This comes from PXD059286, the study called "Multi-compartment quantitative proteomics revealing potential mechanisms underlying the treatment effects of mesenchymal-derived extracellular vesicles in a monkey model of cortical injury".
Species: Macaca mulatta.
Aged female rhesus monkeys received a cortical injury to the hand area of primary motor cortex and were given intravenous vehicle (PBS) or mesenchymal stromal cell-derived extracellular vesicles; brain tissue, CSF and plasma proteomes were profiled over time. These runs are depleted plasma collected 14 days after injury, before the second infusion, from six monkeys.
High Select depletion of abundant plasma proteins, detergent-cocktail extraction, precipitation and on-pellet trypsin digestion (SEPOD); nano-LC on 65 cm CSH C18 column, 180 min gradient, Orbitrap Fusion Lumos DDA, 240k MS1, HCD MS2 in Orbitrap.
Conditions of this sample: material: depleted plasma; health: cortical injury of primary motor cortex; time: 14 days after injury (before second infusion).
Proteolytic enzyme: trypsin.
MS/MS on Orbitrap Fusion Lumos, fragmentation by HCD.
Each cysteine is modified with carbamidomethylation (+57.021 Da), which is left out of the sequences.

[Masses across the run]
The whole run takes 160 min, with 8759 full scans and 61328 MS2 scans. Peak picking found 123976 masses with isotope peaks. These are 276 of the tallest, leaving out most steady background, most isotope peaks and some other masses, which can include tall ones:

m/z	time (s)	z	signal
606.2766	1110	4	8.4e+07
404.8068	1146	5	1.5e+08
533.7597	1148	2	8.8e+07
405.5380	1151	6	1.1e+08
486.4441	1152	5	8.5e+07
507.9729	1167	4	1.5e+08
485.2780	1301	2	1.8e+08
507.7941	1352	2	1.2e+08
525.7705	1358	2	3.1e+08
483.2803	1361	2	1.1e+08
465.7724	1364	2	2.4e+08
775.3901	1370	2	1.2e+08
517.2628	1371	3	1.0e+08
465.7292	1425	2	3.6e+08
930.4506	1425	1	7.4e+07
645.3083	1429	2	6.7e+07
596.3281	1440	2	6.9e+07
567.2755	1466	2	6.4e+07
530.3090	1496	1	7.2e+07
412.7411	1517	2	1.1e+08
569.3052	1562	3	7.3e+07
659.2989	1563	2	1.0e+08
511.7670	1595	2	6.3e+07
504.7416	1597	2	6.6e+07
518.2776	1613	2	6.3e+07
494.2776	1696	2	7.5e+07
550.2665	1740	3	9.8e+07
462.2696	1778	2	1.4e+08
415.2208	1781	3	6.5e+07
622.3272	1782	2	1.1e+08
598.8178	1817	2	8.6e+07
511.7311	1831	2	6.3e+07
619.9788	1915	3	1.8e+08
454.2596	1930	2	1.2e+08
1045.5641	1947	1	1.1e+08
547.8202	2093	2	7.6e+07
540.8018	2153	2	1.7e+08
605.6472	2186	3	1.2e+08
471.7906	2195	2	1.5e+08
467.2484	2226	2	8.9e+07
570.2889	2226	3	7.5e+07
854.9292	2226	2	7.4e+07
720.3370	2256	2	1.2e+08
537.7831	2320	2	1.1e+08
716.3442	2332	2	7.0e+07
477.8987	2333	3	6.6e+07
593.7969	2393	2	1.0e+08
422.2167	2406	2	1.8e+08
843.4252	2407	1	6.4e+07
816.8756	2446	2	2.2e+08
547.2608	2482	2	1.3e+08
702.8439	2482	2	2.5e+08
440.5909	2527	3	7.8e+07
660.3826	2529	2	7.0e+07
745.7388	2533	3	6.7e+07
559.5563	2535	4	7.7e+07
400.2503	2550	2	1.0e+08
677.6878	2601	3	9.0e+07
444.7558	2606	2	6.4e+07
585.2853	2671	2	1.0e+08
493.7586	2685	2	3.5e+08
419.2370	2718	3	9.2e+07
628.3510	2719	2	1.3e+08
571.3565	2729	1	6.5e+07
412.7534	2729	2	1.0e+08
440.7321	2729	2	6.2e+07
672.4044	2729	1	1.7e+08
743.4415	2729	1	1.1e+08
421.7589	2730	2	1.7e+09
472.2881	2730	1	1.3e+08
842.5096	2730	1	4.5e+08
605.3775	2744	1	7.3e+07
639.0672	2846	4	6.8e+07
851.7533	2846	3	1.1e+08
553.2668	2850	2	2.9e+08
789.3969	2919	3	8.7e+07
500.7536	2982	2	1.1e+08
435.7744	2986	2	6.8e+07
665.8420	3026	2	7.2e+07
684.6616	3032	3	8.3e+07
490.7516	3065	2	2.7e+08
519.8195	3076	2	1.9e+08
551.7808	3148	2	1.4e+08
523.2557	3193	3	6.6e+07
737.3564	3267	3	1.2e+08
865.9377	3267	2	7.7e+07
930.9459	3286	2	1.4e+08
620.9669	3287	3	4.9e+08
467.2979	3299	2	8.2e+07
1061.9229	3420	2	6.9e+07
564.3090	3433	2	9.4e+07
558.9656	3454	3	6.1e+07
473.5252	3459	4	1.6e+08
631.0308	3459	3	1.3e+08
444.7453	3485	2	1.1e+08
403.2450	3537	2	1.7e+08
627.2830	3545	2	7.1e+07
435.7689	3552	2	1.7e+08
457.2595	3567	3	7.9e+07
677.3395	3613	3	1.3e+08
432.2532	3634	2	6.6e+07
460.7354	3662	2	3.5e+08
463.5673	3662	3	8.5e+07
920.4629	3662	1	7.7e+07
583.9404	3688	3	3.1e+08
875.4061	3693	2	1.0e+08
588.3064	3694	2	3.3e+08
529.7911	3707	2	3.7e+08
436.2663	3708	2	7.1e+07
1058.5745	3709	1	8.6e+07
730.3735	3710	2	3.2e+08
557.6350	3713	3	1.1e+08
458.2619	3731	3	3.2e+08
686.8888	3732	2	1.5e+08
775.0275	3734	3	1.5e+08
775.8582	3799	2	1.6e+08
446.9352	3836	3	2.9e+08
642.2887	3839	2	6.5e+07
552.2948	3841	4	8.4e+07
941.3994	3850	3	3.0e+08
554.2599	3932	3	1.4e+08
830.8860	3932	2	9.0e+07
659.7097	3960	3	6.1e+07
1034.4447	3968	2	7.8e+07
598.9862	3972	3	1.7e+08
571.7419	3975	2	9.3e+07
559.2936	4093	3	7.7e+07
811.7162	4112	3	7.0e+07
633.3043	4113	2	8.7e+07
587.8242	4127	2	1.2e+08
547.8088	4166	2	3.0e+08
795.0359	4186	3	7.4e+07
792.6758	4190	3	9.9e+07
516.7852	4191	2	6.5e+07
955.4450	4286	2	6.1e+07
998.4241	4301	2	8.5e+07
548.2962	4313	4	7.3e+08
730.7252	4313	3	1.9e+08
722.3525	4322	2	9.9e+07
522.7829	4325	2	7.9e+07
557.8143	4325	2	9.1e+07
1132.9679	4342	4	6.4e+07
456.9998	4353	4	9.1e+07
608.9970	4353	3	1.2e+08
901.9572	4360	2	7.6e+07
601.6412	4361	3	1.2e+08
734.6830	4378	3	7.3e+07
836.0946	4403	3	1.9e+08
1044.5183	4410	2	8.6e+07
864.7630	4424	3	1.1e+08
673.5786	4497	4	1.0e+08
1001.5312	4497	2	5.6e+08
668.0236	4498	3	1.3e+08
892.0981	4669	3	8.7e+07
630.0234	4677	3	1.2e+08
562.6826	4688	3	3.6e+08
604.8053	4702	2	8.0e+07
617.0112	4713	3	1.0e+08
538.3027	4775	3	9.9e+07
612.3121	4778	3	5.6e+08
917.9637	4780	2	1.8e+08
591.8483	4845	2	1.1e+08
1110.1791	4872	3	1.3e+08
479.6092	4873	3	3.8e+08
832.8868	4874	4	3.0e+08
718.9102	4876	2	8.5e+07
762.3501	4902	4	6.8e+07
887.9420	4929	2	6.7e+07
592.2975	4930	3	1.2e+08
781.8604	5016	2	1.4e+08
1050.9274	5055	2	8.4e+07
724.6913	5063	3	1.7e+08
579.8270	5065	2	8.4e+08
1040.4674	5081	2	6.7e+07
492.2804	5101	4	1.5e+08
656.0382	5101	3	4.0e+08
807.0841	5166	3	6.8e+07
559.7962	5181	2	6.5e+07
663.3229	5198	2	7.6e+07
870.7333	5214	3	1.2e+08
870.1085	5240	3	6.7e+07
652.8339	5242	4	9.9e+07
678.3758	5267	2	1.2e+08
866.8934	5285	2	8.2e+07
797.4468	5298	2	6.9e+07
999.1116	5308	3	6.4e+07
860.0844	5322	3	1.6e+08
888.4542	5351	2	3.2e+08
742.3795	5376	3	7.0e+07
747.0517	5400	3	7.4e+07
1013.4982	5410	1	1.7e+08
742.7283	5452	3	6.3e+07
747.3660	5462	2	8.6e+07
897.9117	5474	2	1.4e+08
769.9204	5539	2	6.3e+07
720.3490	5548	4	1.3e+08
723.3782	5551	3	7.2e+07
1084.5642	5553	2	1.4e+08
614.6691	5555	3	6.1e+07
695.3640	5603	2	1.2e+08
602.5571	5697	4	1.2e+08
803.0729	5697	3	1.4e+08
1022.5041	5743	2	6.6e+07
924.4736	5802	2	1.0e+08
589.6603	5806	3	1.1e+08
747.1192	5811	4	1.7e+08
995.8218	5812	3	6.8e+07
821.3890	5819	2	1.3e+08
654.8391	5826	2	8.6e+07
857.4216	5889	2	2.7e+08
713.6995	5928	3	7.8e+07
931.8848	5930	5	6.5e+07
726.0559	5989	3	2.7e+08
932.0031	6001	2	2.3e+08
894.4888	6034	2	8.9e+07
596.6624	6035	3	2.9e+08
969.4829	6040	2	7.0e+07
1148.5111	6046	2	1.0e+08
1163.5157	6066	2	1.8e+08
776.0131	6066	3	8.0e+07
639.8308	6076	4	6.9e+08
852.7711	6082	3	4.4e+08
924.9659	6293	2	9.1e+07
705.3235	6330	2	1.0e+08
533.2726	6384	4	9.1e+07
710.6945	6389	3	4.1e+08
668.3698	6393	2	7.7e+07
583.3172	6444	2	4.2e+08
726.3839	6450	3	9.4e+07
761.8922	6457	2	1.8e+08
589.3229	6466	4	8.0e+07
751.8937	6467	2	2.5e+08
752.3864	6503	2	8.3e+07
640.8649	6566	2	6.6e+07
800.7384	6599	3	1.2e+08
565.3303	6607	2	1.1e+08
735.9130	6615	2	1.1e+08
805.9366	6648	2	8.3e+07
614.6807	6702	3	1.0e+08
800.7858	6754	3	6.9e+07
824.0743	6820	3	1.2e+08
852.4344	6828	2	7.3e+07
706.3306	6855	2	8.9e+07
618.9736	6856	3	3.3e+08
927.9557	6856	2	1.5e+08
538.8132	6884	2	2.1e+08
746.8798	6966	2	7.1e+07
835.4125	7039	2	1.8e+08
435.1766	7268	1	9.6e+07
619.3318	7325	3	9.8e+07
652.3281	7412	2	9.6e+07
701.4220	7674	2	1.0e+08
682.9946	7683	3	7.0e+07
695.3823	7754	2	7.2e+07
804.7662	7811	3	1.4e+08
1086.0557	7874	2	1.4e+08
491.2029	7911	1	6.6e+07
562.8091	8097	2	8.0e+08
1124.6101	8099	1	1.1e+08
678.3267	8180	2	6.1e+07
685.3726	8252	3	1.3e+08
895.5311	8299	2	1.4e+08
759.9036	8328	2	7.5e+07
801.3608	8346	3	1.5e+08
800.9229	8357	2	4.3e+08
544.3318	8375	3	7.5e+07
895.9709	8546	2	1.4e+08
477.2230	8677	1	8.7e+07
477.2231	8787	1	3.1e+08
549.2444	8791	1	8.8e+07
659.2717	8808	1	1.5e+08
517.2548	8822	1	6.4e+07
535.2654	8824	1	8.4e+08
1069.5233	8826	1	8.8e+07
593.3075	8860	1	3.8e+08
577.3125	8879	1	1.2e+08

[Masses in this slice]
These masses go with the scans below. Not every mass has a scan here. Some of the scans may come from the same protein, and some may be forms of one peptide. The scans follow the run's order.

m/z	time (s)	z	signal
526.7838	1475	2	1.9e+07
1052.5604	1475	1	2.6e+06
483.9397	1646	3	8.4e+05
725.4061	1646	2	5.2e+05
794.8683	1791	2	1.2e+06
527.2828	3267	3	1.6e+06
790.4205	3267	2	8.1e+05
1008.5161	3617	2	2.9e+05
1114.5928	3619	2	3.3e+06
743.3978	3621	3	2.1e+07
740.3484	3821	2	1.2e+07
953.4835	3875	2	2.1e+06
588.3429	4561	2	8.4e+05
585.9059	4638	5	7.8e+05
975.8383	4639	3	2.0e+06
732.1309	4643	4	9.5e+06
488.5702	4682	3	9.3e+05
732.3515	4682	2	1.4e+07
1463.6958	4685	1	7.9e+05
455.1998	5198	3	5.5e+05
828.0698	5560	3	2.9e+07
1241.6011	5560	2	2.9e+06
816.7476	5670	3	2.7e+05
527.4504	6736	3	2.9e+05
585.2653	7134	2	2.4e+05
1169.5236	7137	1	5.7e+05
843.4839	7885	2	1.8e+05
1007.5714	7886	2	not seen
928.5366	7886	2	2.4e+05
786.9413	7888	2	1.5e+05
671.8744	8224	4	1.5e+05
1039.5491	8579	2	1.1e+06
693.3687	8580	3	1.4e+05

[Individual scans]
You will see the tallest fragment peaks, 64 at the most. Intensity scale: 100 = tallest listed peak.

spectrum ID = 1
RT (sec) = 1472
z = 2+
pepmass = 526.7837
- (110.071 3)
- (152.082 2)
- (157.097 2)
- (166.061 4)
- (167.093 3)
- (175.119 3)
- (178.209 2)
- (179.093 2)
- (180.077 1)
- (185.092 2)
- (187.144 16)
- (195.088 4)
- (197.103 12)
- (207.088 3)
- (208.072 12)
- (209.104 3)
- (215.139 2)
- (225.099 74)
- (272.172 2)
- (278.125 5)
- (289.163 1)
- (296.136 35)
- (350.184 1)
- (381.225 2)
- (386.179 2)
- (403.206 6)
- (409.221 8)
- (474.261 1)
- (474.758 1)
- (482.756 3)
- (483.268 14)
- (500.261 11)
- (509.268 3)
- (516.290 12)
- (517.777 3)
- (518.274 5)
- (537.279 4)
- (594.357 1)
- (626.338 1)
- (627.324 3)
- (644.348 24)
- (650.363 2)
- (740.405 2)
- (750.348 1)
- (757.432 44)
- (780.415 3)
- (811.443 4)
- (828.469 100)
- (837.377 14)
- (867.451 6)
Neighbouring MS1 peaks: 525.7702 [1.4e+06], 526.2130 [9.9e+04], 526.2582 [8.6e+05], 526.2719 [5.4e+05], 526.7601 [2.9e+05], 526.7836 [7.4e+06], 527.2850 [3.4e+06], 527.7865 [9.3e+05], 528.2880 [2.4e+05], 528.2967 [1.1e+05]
Peak identities:
* 110.071 = immonium H
* 175.119 = y1
* 197.103 = a2
* 207.088 = b2-H2O
* 209.104 = internal-HA
* 225.099 = b2
* 278.125 = b3-H2O
* 289.163 = y2
* 296.136 = b3
* 381.225 = a4
* 386.179 = y3-NH3
* 403.206 = y3
* 409.221 = b4
* 474.758 = y8-NH3(2+)
* 483.268 = y8(2+)
* 516.290 = y4
* 517.777 = precursor-H2O(2+)
* 518.274 = precursor-NH3(2+)
* 537.279 = b5
* 627.324 = y5-NH3
* 644.348 = y5
* 650.363 = b6
* 740.405 = y6-NH3
* 757.432 = y6
* 811.443 = y7-NH3
* 828.469 = y7
What it could be:
  SHALQLNNR | firm, 99%

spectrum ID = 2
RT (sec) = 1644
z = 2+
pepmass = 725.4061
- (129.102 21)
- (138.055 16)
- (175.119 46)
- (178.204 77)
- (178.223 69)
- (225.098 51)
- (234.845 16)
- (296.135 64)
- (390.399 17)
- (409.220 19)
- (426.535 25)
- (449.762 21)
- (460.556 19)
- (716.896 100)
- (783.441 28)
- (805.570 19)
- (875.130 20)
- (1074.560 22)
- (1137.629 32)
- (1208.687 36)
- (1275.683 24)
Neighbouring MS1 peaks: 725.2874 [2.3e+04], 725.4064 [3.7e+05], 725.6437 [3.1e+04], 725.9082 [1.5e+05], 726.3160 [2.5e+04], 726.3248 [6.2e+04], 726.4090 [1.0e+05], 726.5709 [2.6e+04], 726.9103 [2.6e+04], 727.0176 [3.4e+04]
Compared with scan 1, the neutral mass is about 397.24 Da heavier. The peaks in common include that scan's b2, b3, b4 and y1.
Peak identities:
* 175.119 = y1
* 225.098 = b2
* 296.135 = b3
* 409.220 = b4
* 716.896 = precursor-NH3(2+)
* 1208.687 = y10-NH3
* 1275.683 = b11
What it could be:
  SHALQLNNRQIR | good, 90%

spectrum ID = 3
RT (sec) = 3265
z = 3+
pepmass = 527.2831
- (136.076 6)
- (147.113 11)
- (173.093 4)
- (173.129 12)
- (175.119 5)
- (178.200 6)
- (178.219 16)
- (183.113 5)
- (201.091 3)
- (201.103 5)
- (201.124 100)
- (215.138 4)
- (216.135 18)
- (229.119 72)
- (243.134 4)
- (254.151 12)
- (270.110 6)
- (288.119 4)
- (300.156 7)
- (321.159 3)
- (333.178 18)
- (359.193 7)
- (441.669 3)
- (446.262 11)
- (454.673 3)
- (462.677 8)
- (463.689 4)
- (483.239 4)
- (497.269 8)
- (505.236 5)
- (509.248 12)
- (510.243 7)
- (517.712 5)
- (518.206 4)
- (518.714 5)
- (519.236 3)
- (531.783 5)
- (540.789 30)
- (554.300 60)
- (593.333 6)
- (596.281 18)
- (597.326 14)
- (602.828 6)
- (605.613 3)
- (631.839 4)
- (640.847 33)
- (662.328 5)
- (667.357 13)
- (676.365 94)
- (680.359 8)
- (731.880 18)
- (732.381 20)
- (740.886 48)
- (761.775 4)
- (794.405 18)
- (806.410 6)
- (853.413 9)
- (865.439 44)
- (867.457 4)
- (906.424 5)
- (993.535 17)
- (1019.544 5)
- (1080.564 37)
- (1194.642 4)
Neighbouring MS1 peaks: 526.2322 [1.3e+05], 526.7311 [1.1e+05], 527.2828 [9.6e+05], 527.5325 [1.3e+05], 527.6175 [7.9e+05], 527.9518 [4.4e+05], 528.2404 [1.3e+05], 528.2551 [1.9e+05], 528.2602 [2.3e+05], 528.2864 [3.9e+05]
Peak identities:
* 147.113 = y1
* 201.124 = a2
* 216.135 = internal-SK
* 229.119 = b2
* 270.110 = internal-EAS-H2O
* 288.119 = internal-EAS
* 300.156 = b3
* 333.178 = y3
* 359.193 = internal-ASIS
* 446.262 = y4
* 497.269 = y9(2+)
* 531.783 = y10-H2O(2+)
* 540.789 = y10(2+)
* 593.333 = y5
* 597.326 = y11(2+)
* 631.839 = y12-H2O(2+)
* 640.847 = y12(2+)
* 667.357 = y13-H2O(2+)
* 676.365 = y13(2+)
* 680.359 = y6
* 731.880 = y14-H2O(2+)
* 732.381 = y14-NH3(2+)
* 740.886 = y14(2+)
* 794.405 = y7
* 865.439 = y8
* 993.535 = y9
* 1080.564 = y10
What it could be:
  VEASISKANSFLGEK | firm, 99%

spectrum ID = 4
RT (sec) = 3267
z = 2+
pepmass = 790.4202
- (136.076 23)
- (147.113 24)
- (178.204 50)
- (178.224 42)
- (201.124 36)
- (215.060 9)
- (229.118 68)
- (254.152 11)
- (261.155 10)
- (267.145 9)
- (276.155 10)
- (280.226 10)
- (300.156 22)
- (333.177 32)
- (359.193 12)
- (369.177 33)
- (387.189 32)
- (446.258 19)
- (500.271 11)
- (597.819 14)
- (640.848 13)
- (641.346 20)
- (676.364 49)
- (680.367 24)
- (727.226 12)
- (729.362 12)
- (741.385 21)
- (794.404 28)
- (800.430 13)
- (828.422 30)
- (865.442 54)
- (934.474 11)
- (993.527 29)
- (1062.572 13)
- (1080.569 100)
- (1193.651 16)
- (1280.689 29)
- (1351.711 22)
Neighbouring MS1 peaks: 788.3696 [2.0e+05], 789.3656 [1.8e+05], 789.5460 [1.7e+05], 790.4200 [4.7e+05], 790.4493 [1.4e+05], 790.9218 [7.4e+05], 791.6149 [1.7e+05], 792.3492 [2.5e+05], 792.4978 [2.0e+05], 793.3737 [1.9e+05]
The same neutral mass as scan 3, at another charge and at about the same time. Recurring here: scan 3's y4, y6, y7, y8, y9, y10, y12(2+) and y13(2+).
Peak identities:
* 147.113 = y1
* 201.124 = a2
* 229.118 = b2
* 276.155 = y2
* 300.156 = b3
* 333.177 = y3
* 359.193 = a4
* 369.177 = b4-H2O
* 387.189 = b4
* 446.258 = y4
* 500.271 = b5
* 640.848 = y12(2+)
* 641.346 = y12(2+) 13C
* 676.364 = y13(2+)
* 680.367 = y6
* 794.404 = y7
* 865.442 = y8
* 993.527 = y9
* 1080.569 = y10
* 1193.651 = y11
* 1280.689 = y12
* 1351.711 = y13
What it could be:
  VEASISKANSFLGEK | firm, 99%

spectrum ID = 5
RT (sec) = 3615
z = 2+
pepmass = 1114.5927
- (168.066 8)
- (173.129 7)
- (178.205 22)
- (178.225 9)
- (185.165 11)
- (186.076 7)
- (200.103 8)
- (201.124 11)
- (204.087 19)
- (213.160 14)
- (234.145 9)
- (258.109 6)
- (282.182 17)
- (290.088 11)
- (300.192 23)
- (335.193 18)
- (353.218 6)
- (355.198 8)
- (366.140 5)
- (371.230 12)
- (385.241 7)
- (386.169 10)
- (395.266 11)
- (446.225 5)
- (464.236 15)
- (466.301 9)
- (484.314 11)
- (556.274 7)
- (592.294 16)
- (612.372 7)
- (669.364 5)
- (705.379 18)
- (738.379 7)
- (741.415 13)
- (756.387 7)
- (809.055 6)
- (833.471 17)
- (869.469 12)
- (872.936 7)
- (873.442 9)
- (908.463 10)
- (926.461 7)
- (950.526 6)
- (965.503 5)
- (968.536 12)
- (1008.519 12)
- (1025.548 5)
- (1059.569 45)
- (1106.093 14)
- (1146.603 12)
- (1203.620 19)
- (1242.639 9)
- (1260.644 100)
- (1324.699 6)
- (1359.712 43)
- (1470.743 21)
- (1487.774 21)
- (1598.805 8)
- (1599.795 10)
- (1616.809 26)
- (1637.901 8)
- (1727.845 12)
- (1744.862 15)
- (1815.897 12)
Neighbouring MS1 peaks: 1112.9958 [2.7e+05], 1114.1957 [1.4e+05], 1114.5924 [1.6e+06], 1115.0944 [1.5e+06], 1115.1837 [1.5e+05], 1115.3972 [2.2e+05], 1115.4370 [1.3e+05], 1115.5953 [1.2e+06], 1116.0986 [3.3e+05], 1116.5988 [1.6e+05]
Peak identities:
* 173.129 = internal-LS-CO
* 185.165 = a2
* 200.103 = internal-AQ
* 201.124 = internal-LS
* 213.160 = b2
* 234.145 = y2
* 258.109 = internal-QE
* 282.182 = b3-H2O
* 300.192 = b3
* 335.193 = y3
* 353.218 = internal-EKL-H2O
* 355.198 = internal-PEK
* 371.230 = internal-EKL
* 386.169 = internal-QEQ
* 395.266 = b4-H2O
* 446.225 = y4-H2O
* 464.236 = y4
* 466.301 = b5-H2O
* 484.314 = b5
* 592.294 = y5
* 612.372 = b6
* 705.379 = y6
* 741.415 = b7
* 833.471 = y7
* 869.469 = b8
* 872.936 = y16(2+)
* 873.442 = y16(2+) 13C
* 908.463 = y17(2+)
* 950.526 = b9-H2O
* 968.536 = b9
* 1008.519 = y19(2+)
* 1059.569 = y9
* 1146.603 = y10
* 1203.620 = y11
* 1242.639 = y12-H2O
* 1260.644 = y12
* 1359.712 = y13
* 1470.743 = y14-NH3
* 1487.774 = y14
* 1598.805 = y15-H2O
* 1599.795 = y15-NH3
* 1616.809 = y15
* 1727.845 = y16-NH3
* 1744.862 = y16
* 1815.897 = y17
What it could be:
  VLSLAQEQVGGSPEKLQETSK | firm, 99%

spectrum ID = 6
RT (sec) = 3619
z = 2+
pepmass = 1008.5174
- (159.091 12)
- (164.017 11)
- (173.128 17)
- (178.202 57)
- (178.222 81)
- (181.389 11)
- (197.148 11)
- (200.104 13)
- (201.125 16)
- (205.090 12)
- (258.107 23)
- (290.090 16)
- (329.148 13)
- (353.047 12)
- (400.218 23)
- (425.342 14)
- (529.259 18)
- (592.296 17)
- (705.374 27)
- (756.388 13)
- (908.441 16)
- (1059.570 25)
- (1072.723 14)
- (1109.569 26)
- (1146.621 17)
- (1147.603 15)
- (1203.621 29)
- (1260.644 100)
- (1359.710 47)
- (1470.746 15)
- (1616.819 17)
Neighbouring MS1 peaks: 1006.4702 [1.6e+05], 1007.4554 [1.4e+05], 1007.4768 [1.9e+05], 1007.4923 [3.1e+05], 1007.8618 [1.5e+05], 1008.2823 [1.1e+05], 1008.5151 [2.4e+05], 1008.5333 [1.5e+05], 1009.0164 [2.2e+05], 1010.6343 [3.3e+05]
Against scan 5, the neutral mass is about 212.15 Da lighter. The peaks in common include scan 5's y5, y6, y9, y10, y11, y12, y13 and y15. Shifted by that mass: scan 5's b6 to 400.218 (b4 here), b7 to 529.259 (b5 here), b9 to 756.388 (b7 here).
Peak identities:
* 173.128 = a2
* 200.104 = internal-AQ
* 201.125 = b2
* 258.107 = internal-QE
* 329.148 = internal-AQE
* 400.218 = b4
* 529.259 = b5
* 592.296 = y5
* 705.374 = y6
* 756.388 = b7
* 908.441 = y17(2+)
* 1059.570 = y9
* 1146.621 = y10
* 1203.621 = y11
* 1260.644 = y12
* 1359.710 = y13
* 1470.746 = y14-NH3
* 1616.819 = y15
What it could be:
  SLAQEQVGGSPEKLQETSK | firm, 99%

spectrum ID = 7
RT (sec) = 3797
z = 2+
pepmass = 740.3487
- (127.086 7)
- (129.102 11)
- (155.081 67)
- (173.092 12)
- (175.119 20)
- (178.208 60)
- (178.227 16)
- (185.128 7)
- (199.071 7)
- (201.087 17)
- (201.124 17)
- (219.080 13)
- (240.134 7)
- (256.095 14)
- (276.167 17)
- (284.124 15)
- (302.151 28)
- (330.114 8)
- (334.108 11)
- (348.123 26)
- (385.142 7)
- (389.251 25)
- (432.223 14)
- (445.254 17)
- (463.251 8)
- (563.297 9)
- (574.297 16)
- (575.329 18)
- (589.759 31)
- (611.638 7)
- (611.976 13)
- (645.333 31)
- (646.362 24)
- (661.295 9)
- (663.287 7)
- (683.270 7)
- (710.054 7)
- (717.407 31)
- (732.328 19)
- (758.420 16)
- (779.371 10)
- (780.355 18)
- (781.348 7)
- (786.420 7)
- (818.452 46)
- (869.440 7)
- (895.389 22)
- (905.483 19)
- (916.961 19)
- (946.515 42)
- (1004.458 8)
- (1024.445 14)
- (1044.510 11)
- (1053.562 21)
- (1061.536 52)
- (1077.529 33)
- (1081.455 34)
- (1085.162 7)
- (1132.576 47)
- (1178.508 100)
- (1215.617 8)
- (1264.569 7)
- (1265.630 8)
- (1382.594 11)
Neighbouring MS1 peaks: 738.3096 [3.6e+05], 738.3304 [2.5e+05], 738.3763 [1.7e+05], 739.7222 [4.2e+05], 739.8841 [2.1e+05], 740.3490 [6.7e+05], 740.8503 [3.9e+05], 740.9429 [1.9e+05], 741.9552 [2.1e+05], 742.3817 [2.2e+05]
Peak identities:
* 173.092 = a2
* 175.119 = y1
* 201.087 = b2
* 276.167 = y2
* 284.124 = b3-CH4SO
* 330.114 = b3-H2O
* 334.108 = internal-M[+15.9949]AD
* 348.123 = b3
* 389.251 = y3
* 575.329 = y4
* 646.362 = y5
* 717.407 = y6
* 818.452 = y7
* 946.515 = y8
* 1044.510 = y9-NH3
* 1061.536 = y9
* 1132.576 = y10
* 1215.617 = y11-CH4SO
What it could be:
  AEM[+15.9949]ADQTAAWLTR | firm, 99%

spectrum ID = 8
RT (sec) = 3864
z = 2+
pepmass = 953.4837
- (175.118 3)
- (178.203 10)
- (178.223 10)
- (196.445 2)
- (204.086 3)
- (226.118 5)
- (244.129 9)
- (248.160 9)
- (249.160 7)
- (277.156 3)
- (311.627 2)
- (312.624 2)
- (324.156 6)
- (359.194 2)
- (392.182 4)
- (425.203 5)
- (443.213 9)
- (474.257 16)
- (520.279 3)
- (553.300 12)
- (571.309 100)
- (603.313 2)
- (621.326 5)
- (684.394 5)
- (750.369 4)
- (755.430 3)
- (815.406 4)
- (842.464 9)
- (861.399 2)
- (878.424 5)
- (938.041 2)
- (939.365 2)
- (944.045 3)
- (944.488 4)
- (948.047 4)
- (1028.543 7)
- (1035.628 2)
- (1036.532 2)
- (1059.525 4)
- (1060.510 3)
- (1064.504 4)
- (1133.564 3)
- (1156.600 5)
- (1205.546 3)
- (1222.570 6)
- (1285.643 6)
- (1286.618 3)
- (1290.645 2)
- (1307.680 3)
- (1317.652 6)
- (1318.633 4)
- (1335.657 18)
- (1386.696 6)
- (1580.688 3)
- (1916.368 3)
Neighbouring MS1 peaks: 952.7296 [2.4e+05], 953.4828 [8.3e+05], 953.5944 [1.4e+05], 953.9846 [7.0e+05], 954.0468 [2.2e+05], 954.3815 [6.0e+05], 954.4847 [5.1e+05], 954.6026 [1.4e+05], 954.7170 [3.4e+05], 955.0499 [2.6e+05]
Peak identities:
* 244.129 = internal-DK
* 248.160 = y2
* 249.160 = a2
* 277.156 = b2
* 324.156 = internal-PPE
* 359.194 = y3-H2O
* 392.182 = b3
* 425.203 = internal-PPET
* 474.257 = y4
* 520.279 = b4
* 553.300 = y5-H2O
* 571.309 = y5
* 603.313 = b5-H2O
* 621.326 = b5
* 684.394 = y6
* 750.369 = b6
* 755.430 = y7
* 815.406 = y14(2+)
* 842.464 = y8
* 861.399 = b7-NH3
* 878.424 = b7
* 944.488 = precursor-H2O(2+)
* 1028.543 = y9
* 1064.504 = b8
* 1156.600 = y10
* 1205.546 = b10-NH3
* 1222.570 = b10
* 1285.643 = y11
* 1317.652 = b11-H2O
* 1318.633 = b11-NH3
* 1335.657 = b11
* 1386.696 = y12
What it could be:
  YLDKTEQWSALPPETK | firm, 99%

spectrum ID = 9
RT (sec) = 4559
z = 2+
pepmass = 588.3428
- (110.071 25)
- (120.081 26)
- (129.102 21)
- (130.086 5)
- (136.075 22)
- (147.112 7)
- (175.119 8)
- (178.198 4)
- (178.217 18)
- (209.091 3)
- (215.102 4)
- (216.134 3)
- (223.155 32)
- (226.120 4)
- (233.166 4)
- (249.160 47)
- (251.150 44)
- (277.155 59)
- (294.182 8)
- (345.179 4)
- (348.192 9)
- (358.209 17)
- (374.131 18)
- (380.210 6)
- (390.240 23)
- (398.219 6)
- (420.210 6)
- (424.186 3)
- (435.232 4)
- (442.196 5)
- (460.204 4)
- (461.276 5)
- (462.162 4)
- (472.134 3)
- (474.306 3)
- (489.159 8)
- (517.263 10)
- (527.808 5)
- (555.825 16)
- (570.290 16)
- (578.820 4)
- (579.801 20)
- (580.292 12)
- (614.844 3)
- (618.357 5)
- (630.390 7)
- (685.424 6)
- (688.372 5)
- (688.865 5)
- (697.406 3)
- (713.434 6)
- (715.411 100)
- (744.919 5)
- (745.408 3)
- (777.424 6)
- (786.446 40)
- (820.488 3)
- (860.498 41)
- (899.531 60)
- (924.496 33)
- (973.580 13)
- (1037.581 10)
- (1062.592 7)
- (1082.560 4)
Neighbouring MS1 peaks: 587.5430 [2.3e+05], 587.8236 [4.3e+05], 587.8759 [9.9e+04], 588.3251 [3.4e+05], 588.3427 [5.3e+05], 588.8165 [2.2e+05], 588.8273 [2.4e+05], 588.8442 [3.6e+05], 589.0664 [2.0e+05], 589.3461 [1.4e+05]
Peak identities:
* 136.075 = immonium Y
* 175.119 = y1
* 249.160 = a2
* 277.155 = b2
* 348.192 = internal-YLA
* 358.209 = y7(2+)
* 390.240 = b3
* 461.276 = b4
* 618.357 = y6
* 715.411 = y7
* 786.446 = y8
* 899.531 = y9
* 1062.592 = y10
What it could be:
  IYLAPTLAASR | firm, 99%

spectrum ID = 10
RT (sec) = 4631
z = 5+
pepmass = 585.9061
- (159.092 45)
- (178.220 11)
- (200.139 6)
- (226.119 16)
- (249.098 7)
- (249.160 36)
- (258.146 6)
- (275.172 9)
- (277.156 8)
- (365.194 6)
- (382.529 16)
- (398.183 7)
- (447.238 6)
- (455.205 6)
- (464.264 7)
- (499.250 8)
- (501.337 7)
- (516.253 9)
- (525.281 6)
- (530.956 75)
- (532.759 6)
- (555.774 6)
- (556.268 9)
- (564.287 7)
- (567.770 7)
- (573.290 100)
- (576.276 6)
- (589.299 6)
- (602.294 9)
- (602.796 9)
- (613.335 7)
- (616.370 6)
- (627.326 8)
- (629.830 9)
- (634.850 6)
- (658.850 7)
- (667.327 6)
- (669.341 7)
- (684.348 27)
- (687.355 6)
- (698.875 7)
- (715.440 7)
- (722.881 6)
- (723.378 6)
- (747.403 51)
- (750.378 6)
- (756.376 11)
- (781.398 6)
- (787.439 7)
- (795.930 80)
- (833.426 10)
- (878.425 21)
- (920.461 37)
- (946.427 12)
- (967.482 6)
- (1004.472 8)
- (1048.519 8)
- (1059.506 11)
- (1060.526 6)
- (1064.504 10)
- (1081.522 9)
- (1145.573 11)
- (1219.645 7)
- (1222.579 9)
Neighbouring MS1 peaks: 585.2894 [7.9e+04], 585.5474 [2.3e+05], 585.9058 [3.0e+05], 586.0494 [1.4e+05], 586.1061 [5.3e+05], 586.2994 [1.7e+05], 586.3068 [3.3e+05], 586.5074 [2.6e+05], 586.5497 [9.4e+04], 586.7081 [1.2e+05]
Compared with scan 8, this peptide measures about 1019.54 Da heavier. Shared peaks include that scan's b2, b6, b7, b8 and b10.
Peak identities:
* 159.092 = immonium W
* 249.160 = a2
* 258.146 = y2-NH3
* 275.172 = y2
* 277.156 = b2
* 501.337 = y4
* 530.956 = y14(3+)
* 532.759 = b8(2+)
* 576.276 = b9(2+)
* 602.796 = b10-H2O(2+)
* 616.370 = y5
* 698.875 = y12(2+)
* 715.440 = y6
* 747.403 = y13(2+)
* 750.378 = b6
* 756.376 = b13-H2O(2+)
* 795.930 = y14(2+)
* 878.425 = b7
* 1064.504 = b8
* 1222.579 = b10
What it could be:
  YLDKTEQWSALPPETKDHAVDLIQK | firm, 99%

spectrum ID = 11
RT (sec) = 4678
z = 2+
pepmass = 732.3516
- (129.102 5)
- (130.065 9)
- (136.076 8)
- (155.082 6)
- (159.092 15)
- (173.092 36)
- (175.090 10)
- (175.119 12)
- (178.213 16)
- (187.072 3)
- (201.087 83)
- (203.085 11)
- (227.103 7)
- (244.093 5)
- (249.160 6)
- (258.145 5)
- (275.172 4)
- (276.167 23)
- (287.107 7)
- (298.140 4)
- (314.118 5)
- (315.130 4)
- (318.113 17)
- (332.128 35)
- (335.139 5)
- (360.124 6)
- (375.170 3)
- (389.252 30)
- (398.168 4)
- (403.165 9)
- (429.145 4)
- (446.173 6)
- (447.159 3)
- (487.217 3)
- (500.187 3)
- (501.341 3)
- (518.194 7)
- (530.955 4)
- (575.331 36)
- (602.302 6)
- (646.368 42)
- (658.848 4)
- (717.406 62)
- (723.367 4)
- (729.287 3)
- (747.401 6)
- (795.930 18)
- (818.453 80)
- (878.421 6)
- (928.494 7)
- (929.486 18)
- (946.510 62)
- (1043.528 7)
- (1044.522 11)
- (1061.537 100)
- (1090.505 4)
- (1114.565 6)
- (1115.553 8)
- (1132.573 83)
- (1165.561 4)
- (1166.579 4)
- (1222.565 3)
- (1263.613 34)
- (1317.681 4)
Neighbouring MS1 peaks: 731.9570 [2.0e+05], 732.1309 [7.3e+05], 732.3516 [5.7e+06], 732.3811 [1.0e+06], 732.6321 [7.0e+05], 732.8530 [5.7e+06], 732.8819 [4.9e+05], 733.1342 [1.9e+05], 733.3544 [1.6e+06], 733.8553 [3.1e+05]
Relative to scan 7, this peptide measures about 15.99 Da lighter. The peaks in common include that scan's y3, y4, y5, y6, y7, y8, y9 and y10. Shifted by that mass: that scan's b3 to 332.128.
Peak identities:
* 159.092 = immonium W
* 173.092 = a2
* 175.090 = internal-MA-CO
* 175.119 = y1
* 187.072 = internal-AD
* 201.087 = b2
* 203.085 = internal-MA
* 244.093 = internal-DQ
* 276.167 = y2
* 314.118 = b3-H2O
* 315.130 = internal-ADQ
* 318.113 = internal-MAD
* 332.128 = b3
* 375.170 = a4
* 389.252 = y3
* 403.165 = b4
* 446.173 = internal-MADQ
* 518.194 = b5
* 575.331 = y4
* 646.368 = y5
* 717.406 = y6
* 729.287 = b7-H2O
* 818.453 = y7
* 928.494 = y8-H2O
* 929.486 = y8-NH3
* 946.510 = y8
* 1043.528 = y9-H2O
* 1044.522 = y9-NH3
* 1061.537 = y9
* 1114.565 = y10-H2O
* 1115.553 = y10-NH3
* 1132.573 = y10
* 1263.613 = y11
What it could be:
  AEMADQTAAWLTR | firm, 99%

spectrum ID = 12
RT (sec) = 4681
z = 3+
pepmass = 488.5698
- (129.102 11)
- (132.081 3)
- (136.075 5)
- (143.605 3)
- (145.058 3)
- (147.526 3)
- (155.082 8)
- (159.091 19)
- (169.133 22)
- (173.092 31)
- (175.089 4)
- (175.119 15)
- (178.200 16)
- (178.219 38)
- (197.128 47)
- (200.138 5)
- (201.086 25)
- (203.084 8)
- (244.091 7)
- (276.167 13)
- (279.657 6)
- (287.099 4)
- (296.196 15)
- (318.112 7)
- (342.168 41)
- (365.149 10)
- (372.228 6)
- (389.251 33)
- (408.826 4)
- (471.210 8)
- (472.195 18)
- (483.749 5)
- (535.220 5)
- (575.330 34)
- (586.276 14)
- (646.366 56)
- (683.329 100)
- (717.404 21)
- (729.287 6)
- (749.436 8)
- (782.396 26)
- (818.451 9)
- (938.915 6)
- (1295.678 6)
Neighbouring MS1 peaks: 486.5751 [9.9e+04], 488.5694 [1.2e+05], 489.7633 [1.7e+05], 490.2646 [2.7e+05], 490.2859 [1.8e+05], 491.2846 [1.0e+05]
Same neutral mass as scan 11, in a different charge state and at about the same time. The peaks in common include scan 11's b2, y1, y2, y3, y4, y5, y6 and y7.
Peak identities:
* 159.091 = immonium W
* 173.092 = a2
* 175.119 = y1
* 201.086 = b2
* 276.167 = y2
* 279.657 = y4-NH3(2+)
* 318.112 = internal-MAD
* 372.228 = y3-NH3
* 389.251 = y3
* 575.330 = y4
* 646.366 = y5
* 717.404 = y6
* 729.287 = b7-H2O
* 818.451 = y7
What it could be:
  AEMADQTAAWLTR | firm, 99%

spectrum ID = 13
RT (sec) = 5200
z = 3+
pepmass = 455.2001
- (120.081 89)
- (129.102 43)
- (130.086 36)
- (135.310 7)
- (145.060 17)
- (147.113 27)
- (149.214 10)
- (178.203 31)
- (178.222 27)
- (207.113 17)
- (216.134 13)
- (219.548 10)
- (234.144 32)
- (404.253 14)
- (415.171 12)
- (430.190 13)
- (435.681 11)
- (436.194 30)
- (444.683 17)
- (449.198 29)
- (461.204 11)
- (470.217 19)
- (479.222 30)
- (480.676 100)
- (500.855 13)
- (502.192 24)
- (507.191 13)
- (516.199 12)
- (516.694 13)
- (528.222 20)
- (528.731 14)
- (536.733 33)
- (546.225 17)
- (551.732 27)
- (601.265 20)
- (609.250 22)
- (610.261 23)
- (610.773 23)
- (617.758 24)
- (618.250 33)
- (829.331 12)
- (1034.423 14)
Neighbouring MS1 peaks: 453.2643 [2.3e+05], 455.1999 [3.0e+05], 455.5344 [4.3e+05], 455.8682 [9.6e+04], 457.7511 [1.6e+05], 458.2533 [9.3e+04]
Peak identities:
* 120.081 = immonium F
* 129.102 = y1-H2O
* 130.086 = y1-NH3
* 145.060 = b2
* 147.113 = y1
* 216.134 = y2-H2O
* 234.144 = y2
* 404.253 = y4
* 436.194 = y12(3+)
* 449.198 = precursor-H2O(3+)
* 470.217 = y9-H2O(2+)
* 479.222 = y9(2+)
* 528.222 = y10-NH3(2+)
* 536.733 = y10(2+)
* 601.265 = y11-H2O(2+)
* 610.261 = y11(2+)
What it could be:
  GSFDFPVGDAVSK with a calcium ion in place of two protons (+37.947 Da); the site is not settled | good, 90%

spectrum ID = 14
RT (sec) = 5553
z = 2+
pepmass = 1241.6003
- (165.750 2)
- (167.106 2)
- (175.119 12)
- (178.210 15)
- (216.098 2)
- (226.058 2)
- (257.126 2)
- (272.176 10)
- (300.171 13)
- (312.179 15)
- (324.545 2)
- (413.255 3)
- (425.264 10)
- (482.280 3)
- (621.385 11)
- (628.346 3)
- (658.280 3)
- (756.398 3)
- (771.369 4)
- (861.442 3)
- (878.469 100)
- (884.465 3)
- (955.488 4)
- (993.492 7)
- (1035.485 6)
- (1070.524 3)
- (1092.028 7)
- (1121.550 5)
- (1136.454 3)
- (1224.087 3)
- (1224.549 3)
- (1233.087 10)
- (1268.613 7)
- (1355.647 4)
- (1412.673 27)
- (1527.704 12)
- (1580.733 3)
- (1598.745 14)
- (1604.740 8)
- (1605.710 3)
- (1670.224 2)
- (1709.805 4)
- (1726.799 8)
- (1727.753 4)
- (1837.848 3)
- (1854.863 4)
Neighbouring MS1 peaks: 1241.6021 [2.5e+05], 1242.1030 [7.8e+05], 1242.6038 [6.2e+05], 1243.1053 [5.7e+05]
Peak identities:
* 175.119 = y1
* 216.098 = internal-SQ
* 257.126 = internal-QQ
* 272.176 = a2
* 300.171 = b2
* 312.179 = y2
* 413.255 = b3
* 425.264 = y3
* 482.280 = b4-H2O
* 621.385 = y5
* 628.346 = b5
* 756.398 = b6
* 861.442 = y7-NH3
* 878.469 = y7
* 884.465 = b7
* 955.488 = b8
* 993.492 = y8
* 1035.485 = y18(2+)
* 1070.524 = b9
* 1092.028 = y19(2+)
* 1121.550 = y9
* 1233.087 = precursor-NH3(2+)
* 1268.613 = y10
* 1355.647 = y11
* 1412.673 = y12
* 1527.704 = y13
* 1580.733 = y14-H2O
* 1598.745 = y14
* 1604.740 = b14
* 1726.799 = y15
* 1837.848 = y16-NH3
* 1854.863 = y16
What it could be:
  WLLSQQQADGSFQDPCPVIHR | firm, 99%

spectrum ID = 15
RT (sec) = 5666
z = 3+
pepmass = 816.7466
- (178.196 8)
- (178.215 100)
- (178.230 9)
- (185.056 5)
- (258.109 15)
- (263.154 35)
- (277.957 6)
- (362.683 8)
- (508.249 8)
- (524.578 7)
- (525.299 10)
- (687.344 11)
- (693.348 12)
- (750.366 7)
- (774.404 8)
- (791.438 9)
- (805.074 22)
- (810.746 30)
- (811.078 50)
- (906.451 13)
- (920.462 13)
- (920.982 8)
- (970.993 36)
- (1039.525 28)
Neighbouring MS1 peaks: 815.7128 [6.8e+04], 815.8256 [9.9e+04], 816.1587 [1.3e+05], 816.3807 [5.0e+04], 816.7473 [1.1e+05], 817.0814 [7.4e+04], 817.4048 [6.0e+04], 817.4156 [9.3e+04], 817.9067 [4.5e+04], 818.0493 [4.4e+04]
Peak identities:
* 258.109 = b3
* 263.154 = y4(2+)
* 508.249 = b5
* 525.299 = y4
* 791.438 = y13(2+)
* 810.746 = precursor-H2O(3+)
* 811.078 = precursor-NH3(3+)
* 920.462 = y15(2+)
* 970.993 = y16(2+)
* 1039.525 = y17(2+)
What it could be:
  EGAIHTEELVYELNPLDHRGR | good, 90%

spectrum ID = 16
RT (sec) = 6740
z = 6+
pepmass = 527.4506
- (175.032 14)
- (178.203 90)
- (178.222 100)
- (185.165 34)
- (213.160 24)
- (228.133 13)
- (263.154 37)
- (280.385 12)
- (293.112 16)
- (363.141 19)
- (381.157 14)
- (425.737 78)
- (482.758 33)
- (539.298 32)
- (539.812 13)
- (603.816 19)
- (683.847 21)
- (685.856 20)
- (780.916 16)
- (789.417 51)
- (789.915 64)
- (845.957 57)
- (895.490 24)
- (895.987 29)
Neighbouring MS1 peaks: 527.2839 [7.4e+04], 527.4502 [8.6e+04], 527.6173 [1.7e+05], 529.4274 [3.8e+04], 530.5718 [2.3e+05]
Peak identities:
* 185.165 = a2
* 213.160 = b2
* 228.133 = internal-LN
* 263.154 = y4(2+)
* 293.112 = internal-YE
* 425.737 = y7(2+)
* 482.758 = y8(2+)
* 539.298 = y9(2+)
* 603.816 = y10(2+)
* 789.417 = b14(2+)
* 789.915 = b14(2+) 13C
* 845.957 = b15(2+)
* 895.490 = b16(2+)
* 895.987 = b16(2+) 13C
What it could be:
  VLQIEKEGAIHTEELVYELNPLDHRGR with an M+1 precursor | good, 90%

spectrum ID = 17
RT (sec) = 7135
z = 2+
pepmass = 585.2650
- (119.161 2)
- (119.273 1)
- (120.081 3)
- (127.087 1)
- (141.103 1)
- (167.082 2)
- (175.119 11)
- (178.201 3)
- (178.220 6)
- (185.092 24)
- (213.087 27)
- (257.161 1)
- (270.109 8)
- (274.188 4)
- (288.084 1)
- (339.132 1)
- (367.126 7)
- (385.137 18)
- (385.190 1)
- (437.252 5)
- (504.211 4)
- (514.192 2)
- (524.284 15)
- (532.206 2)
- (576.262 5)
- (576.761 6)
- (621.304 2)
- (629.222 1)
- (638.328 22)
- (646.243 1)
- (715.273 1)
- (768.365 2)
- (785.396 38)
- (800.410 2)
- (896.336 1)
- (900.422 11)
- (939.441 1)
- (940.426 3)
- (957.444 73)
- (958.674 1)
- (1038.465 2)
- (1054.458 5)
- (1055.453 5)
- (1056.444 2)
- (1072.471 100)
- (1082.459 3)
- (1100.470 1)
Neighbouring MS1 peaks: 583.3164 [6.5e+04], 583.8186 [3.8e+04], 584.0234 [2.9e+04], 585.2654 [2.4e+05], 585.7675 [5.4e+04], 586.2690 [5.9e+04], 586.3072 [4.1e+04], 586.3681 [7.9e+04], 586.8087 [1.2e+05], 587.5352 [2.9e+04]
Peak identities:
* 120.081 = immonium F
* 175.119 = y1
* 185.092 = a2
* 213.087 = b2
* 257.161 = y2-NH3
* 270.109 = b3
* 274.188 = y2
* 288.084 = internal-DGD
* 367.126 = b4-H2O
* 385.137 = b4
* 437.252 = y3
* 504.211 = a5
* 514.192 = b5-H2O
* 524.284 = y4
* 532.206 = b5
* 576.262 = precursor-H2O(2+)
* 576.761 = precursor-H2O(2+) 13C
* 621.304 = y5-NH3
* 629.222 = b6-NH3
* 638.328 = y5
* 646.243 = b6
* 715.273 = b7-H2O
* 768.365 = y6-NH3
* 785.396 = y6
* 896.336 = b8
* 900.422 = y7
* 939.441 = y8-H2O
* 940.426 = y8-NH3
* 957.444 = y8
* 1054.458 = y9-H2O
* 1055.453 = y9-NH3
* 1072.471 = y9
What it could be:
  PDGDFNSYVR | firm, 99%

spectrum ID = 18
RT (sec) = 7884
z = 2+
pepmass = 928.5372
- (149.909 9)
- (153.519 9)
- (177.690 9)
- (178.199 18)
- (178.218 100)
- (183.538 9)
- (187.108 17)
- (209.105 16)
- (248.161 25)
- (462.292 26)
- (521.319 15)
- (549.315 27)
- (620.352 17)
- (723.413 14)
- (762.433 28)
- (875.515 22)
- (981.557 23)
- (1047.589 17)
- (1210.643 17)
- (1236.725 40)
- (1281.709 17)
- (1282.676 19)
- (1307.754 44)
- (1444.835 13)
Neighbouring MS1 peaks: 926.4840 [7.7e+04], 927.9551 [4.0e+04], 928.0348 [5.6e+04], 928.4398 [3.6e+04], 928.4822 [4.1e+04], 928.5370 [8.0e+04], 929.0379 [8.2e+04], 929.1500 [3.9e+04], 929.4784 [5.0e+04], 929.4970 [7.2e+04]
Peak identities:
* 209.105 = internal-AH
* 248.161 = y2
* 462.292 = y4
* 521.319 = a6
* 549.315 = b6
* 620.352 = b7
* 762.433 = b9
* 875.515 = b10
* 981.557 = y9
* 1047.589 = b12
* 1210.643 = b13
* 1236.725 = y12
* 1281.709 = b14
* 1307.754 = y13
* 1444.835 = y14
What it could be:
  GLLGAHAAAITAYALTLTK | firm, 99%

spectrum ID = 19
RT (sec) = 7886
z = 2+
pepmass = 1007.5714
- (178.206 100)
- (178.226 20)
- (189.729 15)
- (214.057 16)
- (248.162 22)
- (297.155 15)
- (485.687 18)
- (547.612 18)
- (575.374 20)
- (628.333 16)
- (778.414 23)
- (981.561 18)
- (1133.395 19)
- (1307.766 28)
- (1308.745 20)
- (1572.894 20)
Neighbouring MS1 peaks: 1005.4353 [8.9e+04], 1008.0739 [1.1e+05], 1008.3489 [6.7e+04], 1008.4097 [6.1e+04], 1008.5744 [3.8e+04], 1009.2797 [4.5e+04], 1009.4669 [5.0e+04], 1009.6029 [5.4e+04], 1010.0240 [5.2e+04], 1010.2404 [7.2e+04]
Relative to scan 18, the neutral mass is about 158.07 Da heavier. The peaks in common include scan 18's y2, y9 and y13. Moved by the same mass: that scan's b7 to 778.414 (b9 here).
Peak identities:
* 248.162 = y2
* 575.374 = y5
* 778.414 = b9
* 981.561 = y9
* 1307.766 = y13
* 1572.894 = y16
What it could be:
  SAGLLGAHAAAITAYALTLTK | good, 90%

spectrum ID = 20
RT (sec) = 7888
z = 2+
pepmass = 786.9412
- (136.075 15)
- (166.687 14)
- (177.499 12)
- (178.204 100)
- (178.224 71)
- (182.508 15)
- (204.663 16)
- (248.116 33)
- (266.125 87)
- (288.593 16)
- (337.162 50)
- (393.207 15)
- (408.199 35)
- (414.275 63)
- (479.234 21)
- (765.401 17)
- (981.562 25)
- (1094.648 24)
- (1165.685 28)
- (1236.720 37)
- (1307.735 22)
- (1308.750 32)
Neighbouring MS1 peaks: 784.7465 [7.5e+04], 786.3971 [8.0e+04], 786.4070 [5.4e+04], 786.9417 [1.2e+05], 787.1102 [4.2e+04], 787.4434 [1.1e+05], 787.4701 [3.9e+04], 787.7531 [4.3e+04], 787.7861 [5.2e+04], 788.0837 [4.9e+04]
Compared with scan 18, this peptide measures about 283.19 Da lighter. Shared peaks include scan 18's y9 and y12. Moved by the same mass: that scan's b6 to 266.125 (b3 here), b7 to 337.162 (b4 here), b9 to 479.234 (b6 here).
Peak identities:
* 136.075 = immonium Y
* 248.116 = b3-H2O
* 266.125 = b3
* 337.162 = b4
* 408.199 = b5
* 479.234 = b6
* 981.562 = y9
* 1094.648 = y10
* 1165.685 = y11
* 1236.720 = y12
What it could be:
  GAHAAAITAYALTLTK | good, 90%

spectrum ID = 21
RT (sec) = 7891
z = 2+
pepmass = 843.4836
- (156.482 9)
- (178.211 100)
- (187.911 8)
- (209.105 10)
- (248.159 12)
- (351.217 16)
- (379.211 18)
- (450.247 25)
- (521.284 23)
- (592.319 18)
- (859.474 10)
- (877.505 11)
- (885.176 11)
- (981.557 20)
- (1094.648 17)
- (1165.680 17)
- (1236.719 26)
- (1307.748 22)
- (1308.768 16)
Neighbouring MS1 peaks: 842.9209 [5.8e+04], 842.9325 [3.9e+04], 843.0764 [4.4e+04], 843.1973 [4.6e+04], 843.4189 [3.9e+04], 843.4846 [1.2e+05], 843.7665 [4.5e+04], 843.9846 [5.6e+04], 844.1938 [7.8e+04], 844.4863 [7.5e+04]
Relative to scan 20, the neutral mass is about 113.08 Da heavier. Recurring here: that scan's y9, y10, y11 and y12. Shifted by that mass: that scan's b3 to 379.211 (b4 here), b4 to 450.247 (b5 here), b5 to 521.284 (b6 here), b6 to 592.319 (b7 here).
Peak identities:
* 209.105 = internal-AH
* 248.159 = y2
* 351.217 = a4
* 379.211 = b4
* 450.247 = b5
* 521.284 = b6
* 592.319 = b7
* 859.474 = b10-H2O
* 877.505 = b10
* 981.557 = y9
* 1094.648 = y10
* 1165.680 = y11
* 1236.719 = y12
* 1307.748 = y13
What it could be:
  LGAHAAAITAYALTLTK | good, 90%

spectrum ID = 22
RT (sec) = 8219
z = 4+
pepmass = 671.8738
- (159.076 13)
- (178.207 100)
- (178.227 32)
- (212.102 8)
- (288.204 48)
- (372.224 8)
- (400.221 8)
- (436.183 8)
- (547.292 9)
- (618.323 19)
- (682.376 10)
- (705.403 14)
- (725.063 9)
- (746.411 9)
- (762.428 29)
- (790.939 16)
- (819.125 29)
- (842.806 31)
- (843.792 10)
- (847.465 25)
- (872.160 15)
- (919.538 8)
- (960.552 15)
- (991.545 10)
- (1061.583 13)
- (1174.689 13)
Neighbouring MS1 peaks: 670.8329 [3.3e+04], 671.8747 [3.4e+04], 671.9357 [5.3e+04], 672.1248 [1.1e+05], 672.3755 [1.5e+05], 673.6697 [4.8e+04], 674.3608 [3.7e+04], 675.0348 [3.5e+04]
Peak identities:
* 159.076 = b2
* 212.102 = b3-H2O
* 288.204 = y2
* 372.224 = a5
* 400.221 = b5
* 547.292 = y5
* 618.323 = y6
* 746.411 = y7
* 762.428 = y23(3+)
* 790.939 = y15(2+)
* 819.125 = y25(3+)
* 842.806 = y26(3+)
* 847.465 = y8
* 960.552 = y9
* 991.545 = b12
* 1061.583 = y10
* 1174.689 = y11
What it could be:
  ASAGLLGAHAAAITAYALTLTKASGDLR | good, 90%

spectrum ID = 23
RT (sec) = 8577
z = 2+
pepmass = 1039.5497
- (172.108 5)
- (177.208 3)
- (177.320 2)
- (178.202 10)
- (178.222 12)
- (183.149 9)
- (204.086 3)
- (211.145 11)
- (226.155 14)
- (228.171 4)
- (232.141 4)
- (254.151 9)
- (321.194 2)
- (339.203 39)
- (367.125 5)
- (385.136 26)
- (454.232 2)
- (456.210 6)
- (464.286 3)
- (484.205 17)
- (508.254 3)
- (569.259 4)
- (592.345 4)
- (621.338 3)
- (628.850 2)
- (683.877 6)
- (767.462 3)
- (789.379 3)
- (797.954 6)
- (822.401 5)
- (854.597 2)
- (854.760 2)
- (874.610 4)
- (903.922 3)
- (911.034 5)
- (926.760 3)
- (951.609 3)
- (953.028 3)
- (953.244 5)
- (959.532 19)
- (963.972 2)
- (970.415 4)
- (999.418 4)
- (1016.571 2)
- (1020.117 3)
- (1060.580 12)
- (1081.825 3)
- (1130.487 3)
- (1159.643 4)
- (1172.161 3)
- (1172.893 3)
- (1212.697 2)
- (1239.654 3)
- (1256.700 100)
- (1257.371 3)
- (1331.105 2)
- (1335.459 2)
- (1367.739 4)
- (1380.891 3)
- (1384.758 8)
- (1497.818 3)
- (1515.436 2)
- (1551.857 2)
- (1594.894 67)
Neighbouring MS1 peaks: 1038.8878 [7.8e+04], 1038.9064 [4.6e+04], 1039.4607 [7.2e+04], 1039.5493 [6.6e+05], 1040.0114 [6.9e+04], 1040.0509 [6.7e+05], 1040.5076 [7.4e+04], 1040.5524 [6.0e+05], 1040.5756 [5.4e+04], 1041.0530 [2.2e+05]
Peak identities:
* 183.149 = internal-PL-CO
* 211.145 = internal-PL
* 232.141 = y2
* 254.151 = internal-PGV
* 339.203 = internal-PLQ
* 367.125 = b4-H2O
* 385.136 = b4
* 456.210 = a5
* 464.286 = internal-PGVPL
* 484.205 = b5
* 508.254 = y4
* 592.345 = internal-PGVPLQ
* 621.338 = y5
* 628.850 = y11(2+)
* 683.877 = y12-H2O(2+)
* 797.954 = y14(2+)
* 822.401 = b8
* 959.532 = y8
* 1060.580 = y9
* 1159.643 = y10
* 1256.700 = y11
* 1367.739 = y12-NH3
* 1384.758 = y12
* 1594.894 = y14
What it could be:
  DDPGVPLQPVTPLQLFEGR | firm, 99%

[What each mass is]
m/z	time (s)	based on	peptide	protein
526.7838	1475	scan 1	SHALQLNNR	C4B
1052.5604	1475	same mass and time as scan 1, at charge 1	SHALQLNNR	C4B
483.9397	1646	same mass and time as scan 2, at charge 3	SHALQLNNRQIR	C4B
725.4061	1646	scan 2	SHALQLNNRQIR	C4B
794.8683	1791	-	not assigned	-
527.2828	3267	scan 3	VEASISKANSFLGEK	C4B
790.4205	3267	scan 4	VEASISKANSFLGEK	C4B
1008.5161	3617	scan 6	SLAQEQVGGSPEKLQETSK	C4B
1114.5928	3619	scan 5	VLSLAQEQVGGSPEKLQETSK	C4B
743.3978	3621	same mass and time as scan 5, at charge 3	VLSLAQEQVGGSPEKLQETSK	C4B
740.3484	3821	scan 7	AEM[+15.9949]ADQTAAWLTR	C4B
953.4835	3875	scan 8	YLDKTEQWSALPPETK	C4B
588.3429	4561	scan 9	IYLAPTLAASR	C4B
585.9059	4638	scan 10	YLDKTEQWSALPPETKDHAVDLIQK	C4B
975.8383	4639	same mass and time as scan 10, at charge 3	YLDKTEQWSALPPETKDHAVDLIQK	C4B
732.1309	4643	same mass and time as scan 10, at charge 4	YLDKTEQWSALPPETKDHAVDLIQK	C4B
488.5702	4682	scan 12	AEMADQTAAWLTR	C4B
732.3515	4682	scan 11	AEMADQTAAWLTR	C4B
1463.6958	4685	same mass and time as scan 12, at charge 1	AEMADQTAAWLTR	C4B
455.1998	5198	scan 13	GSFDFPVGDAVSK, carrying a calcium ion in place of two protons (+37.947 Da) at an undetermined site	C4B
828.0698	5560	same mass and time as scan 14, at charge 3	WLLSQQQADGSFQDPCPVIHR	C4B
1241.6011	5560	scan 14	WLLSQQQADGSFQDPCPVIHR	C4B
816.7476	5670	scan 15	EGAIHTEELVYELNPLDHRGR	C4B
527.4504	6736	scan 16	VLQIEKEGAIHTEELVYELNPLDHRGR with an M+1 precursor	C4B
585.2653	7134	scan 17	PDGDFNSYVR	C4B
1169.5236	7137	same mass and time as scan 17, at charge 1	PDGDFNSYVR	C4B
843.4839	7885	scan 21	LGAHAAAITAYALTLTK	C4B
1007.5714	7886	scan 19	SAGLLGAHAAAITAYALTLTK	C4B
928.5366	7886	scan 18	GLLGAHAAAITAYALTLTK	C4B
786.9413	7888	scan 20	GAHAAAITAYALTLTK	C4B
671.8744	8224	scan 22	ASAGLLGAHAAAITAYALTLTKASGDLR	C4B
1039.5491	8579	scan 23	DDPGVPLQPVTPLQLFEGR	C4B
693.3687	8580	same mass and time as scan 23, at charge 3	DDPGVPLQPVTPLQLFEGR	C4B

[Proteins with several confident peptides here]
- Scans 1, 2, 3, 4, 5, 6, 7, 8, 9, 10, 11, 12, 13, 14, 15, 16, 17, 18, 19, 20, 21, 22 and 23: 20 peptides of Complement C4-B preproprotein (C4B, H9YW54). These scans cover residues 917-956, 970-979, 1016-1051, 1085-1126, 1168-1210, 1279-1291, 1341-1352 and 1429-1447 of its 1744 residues.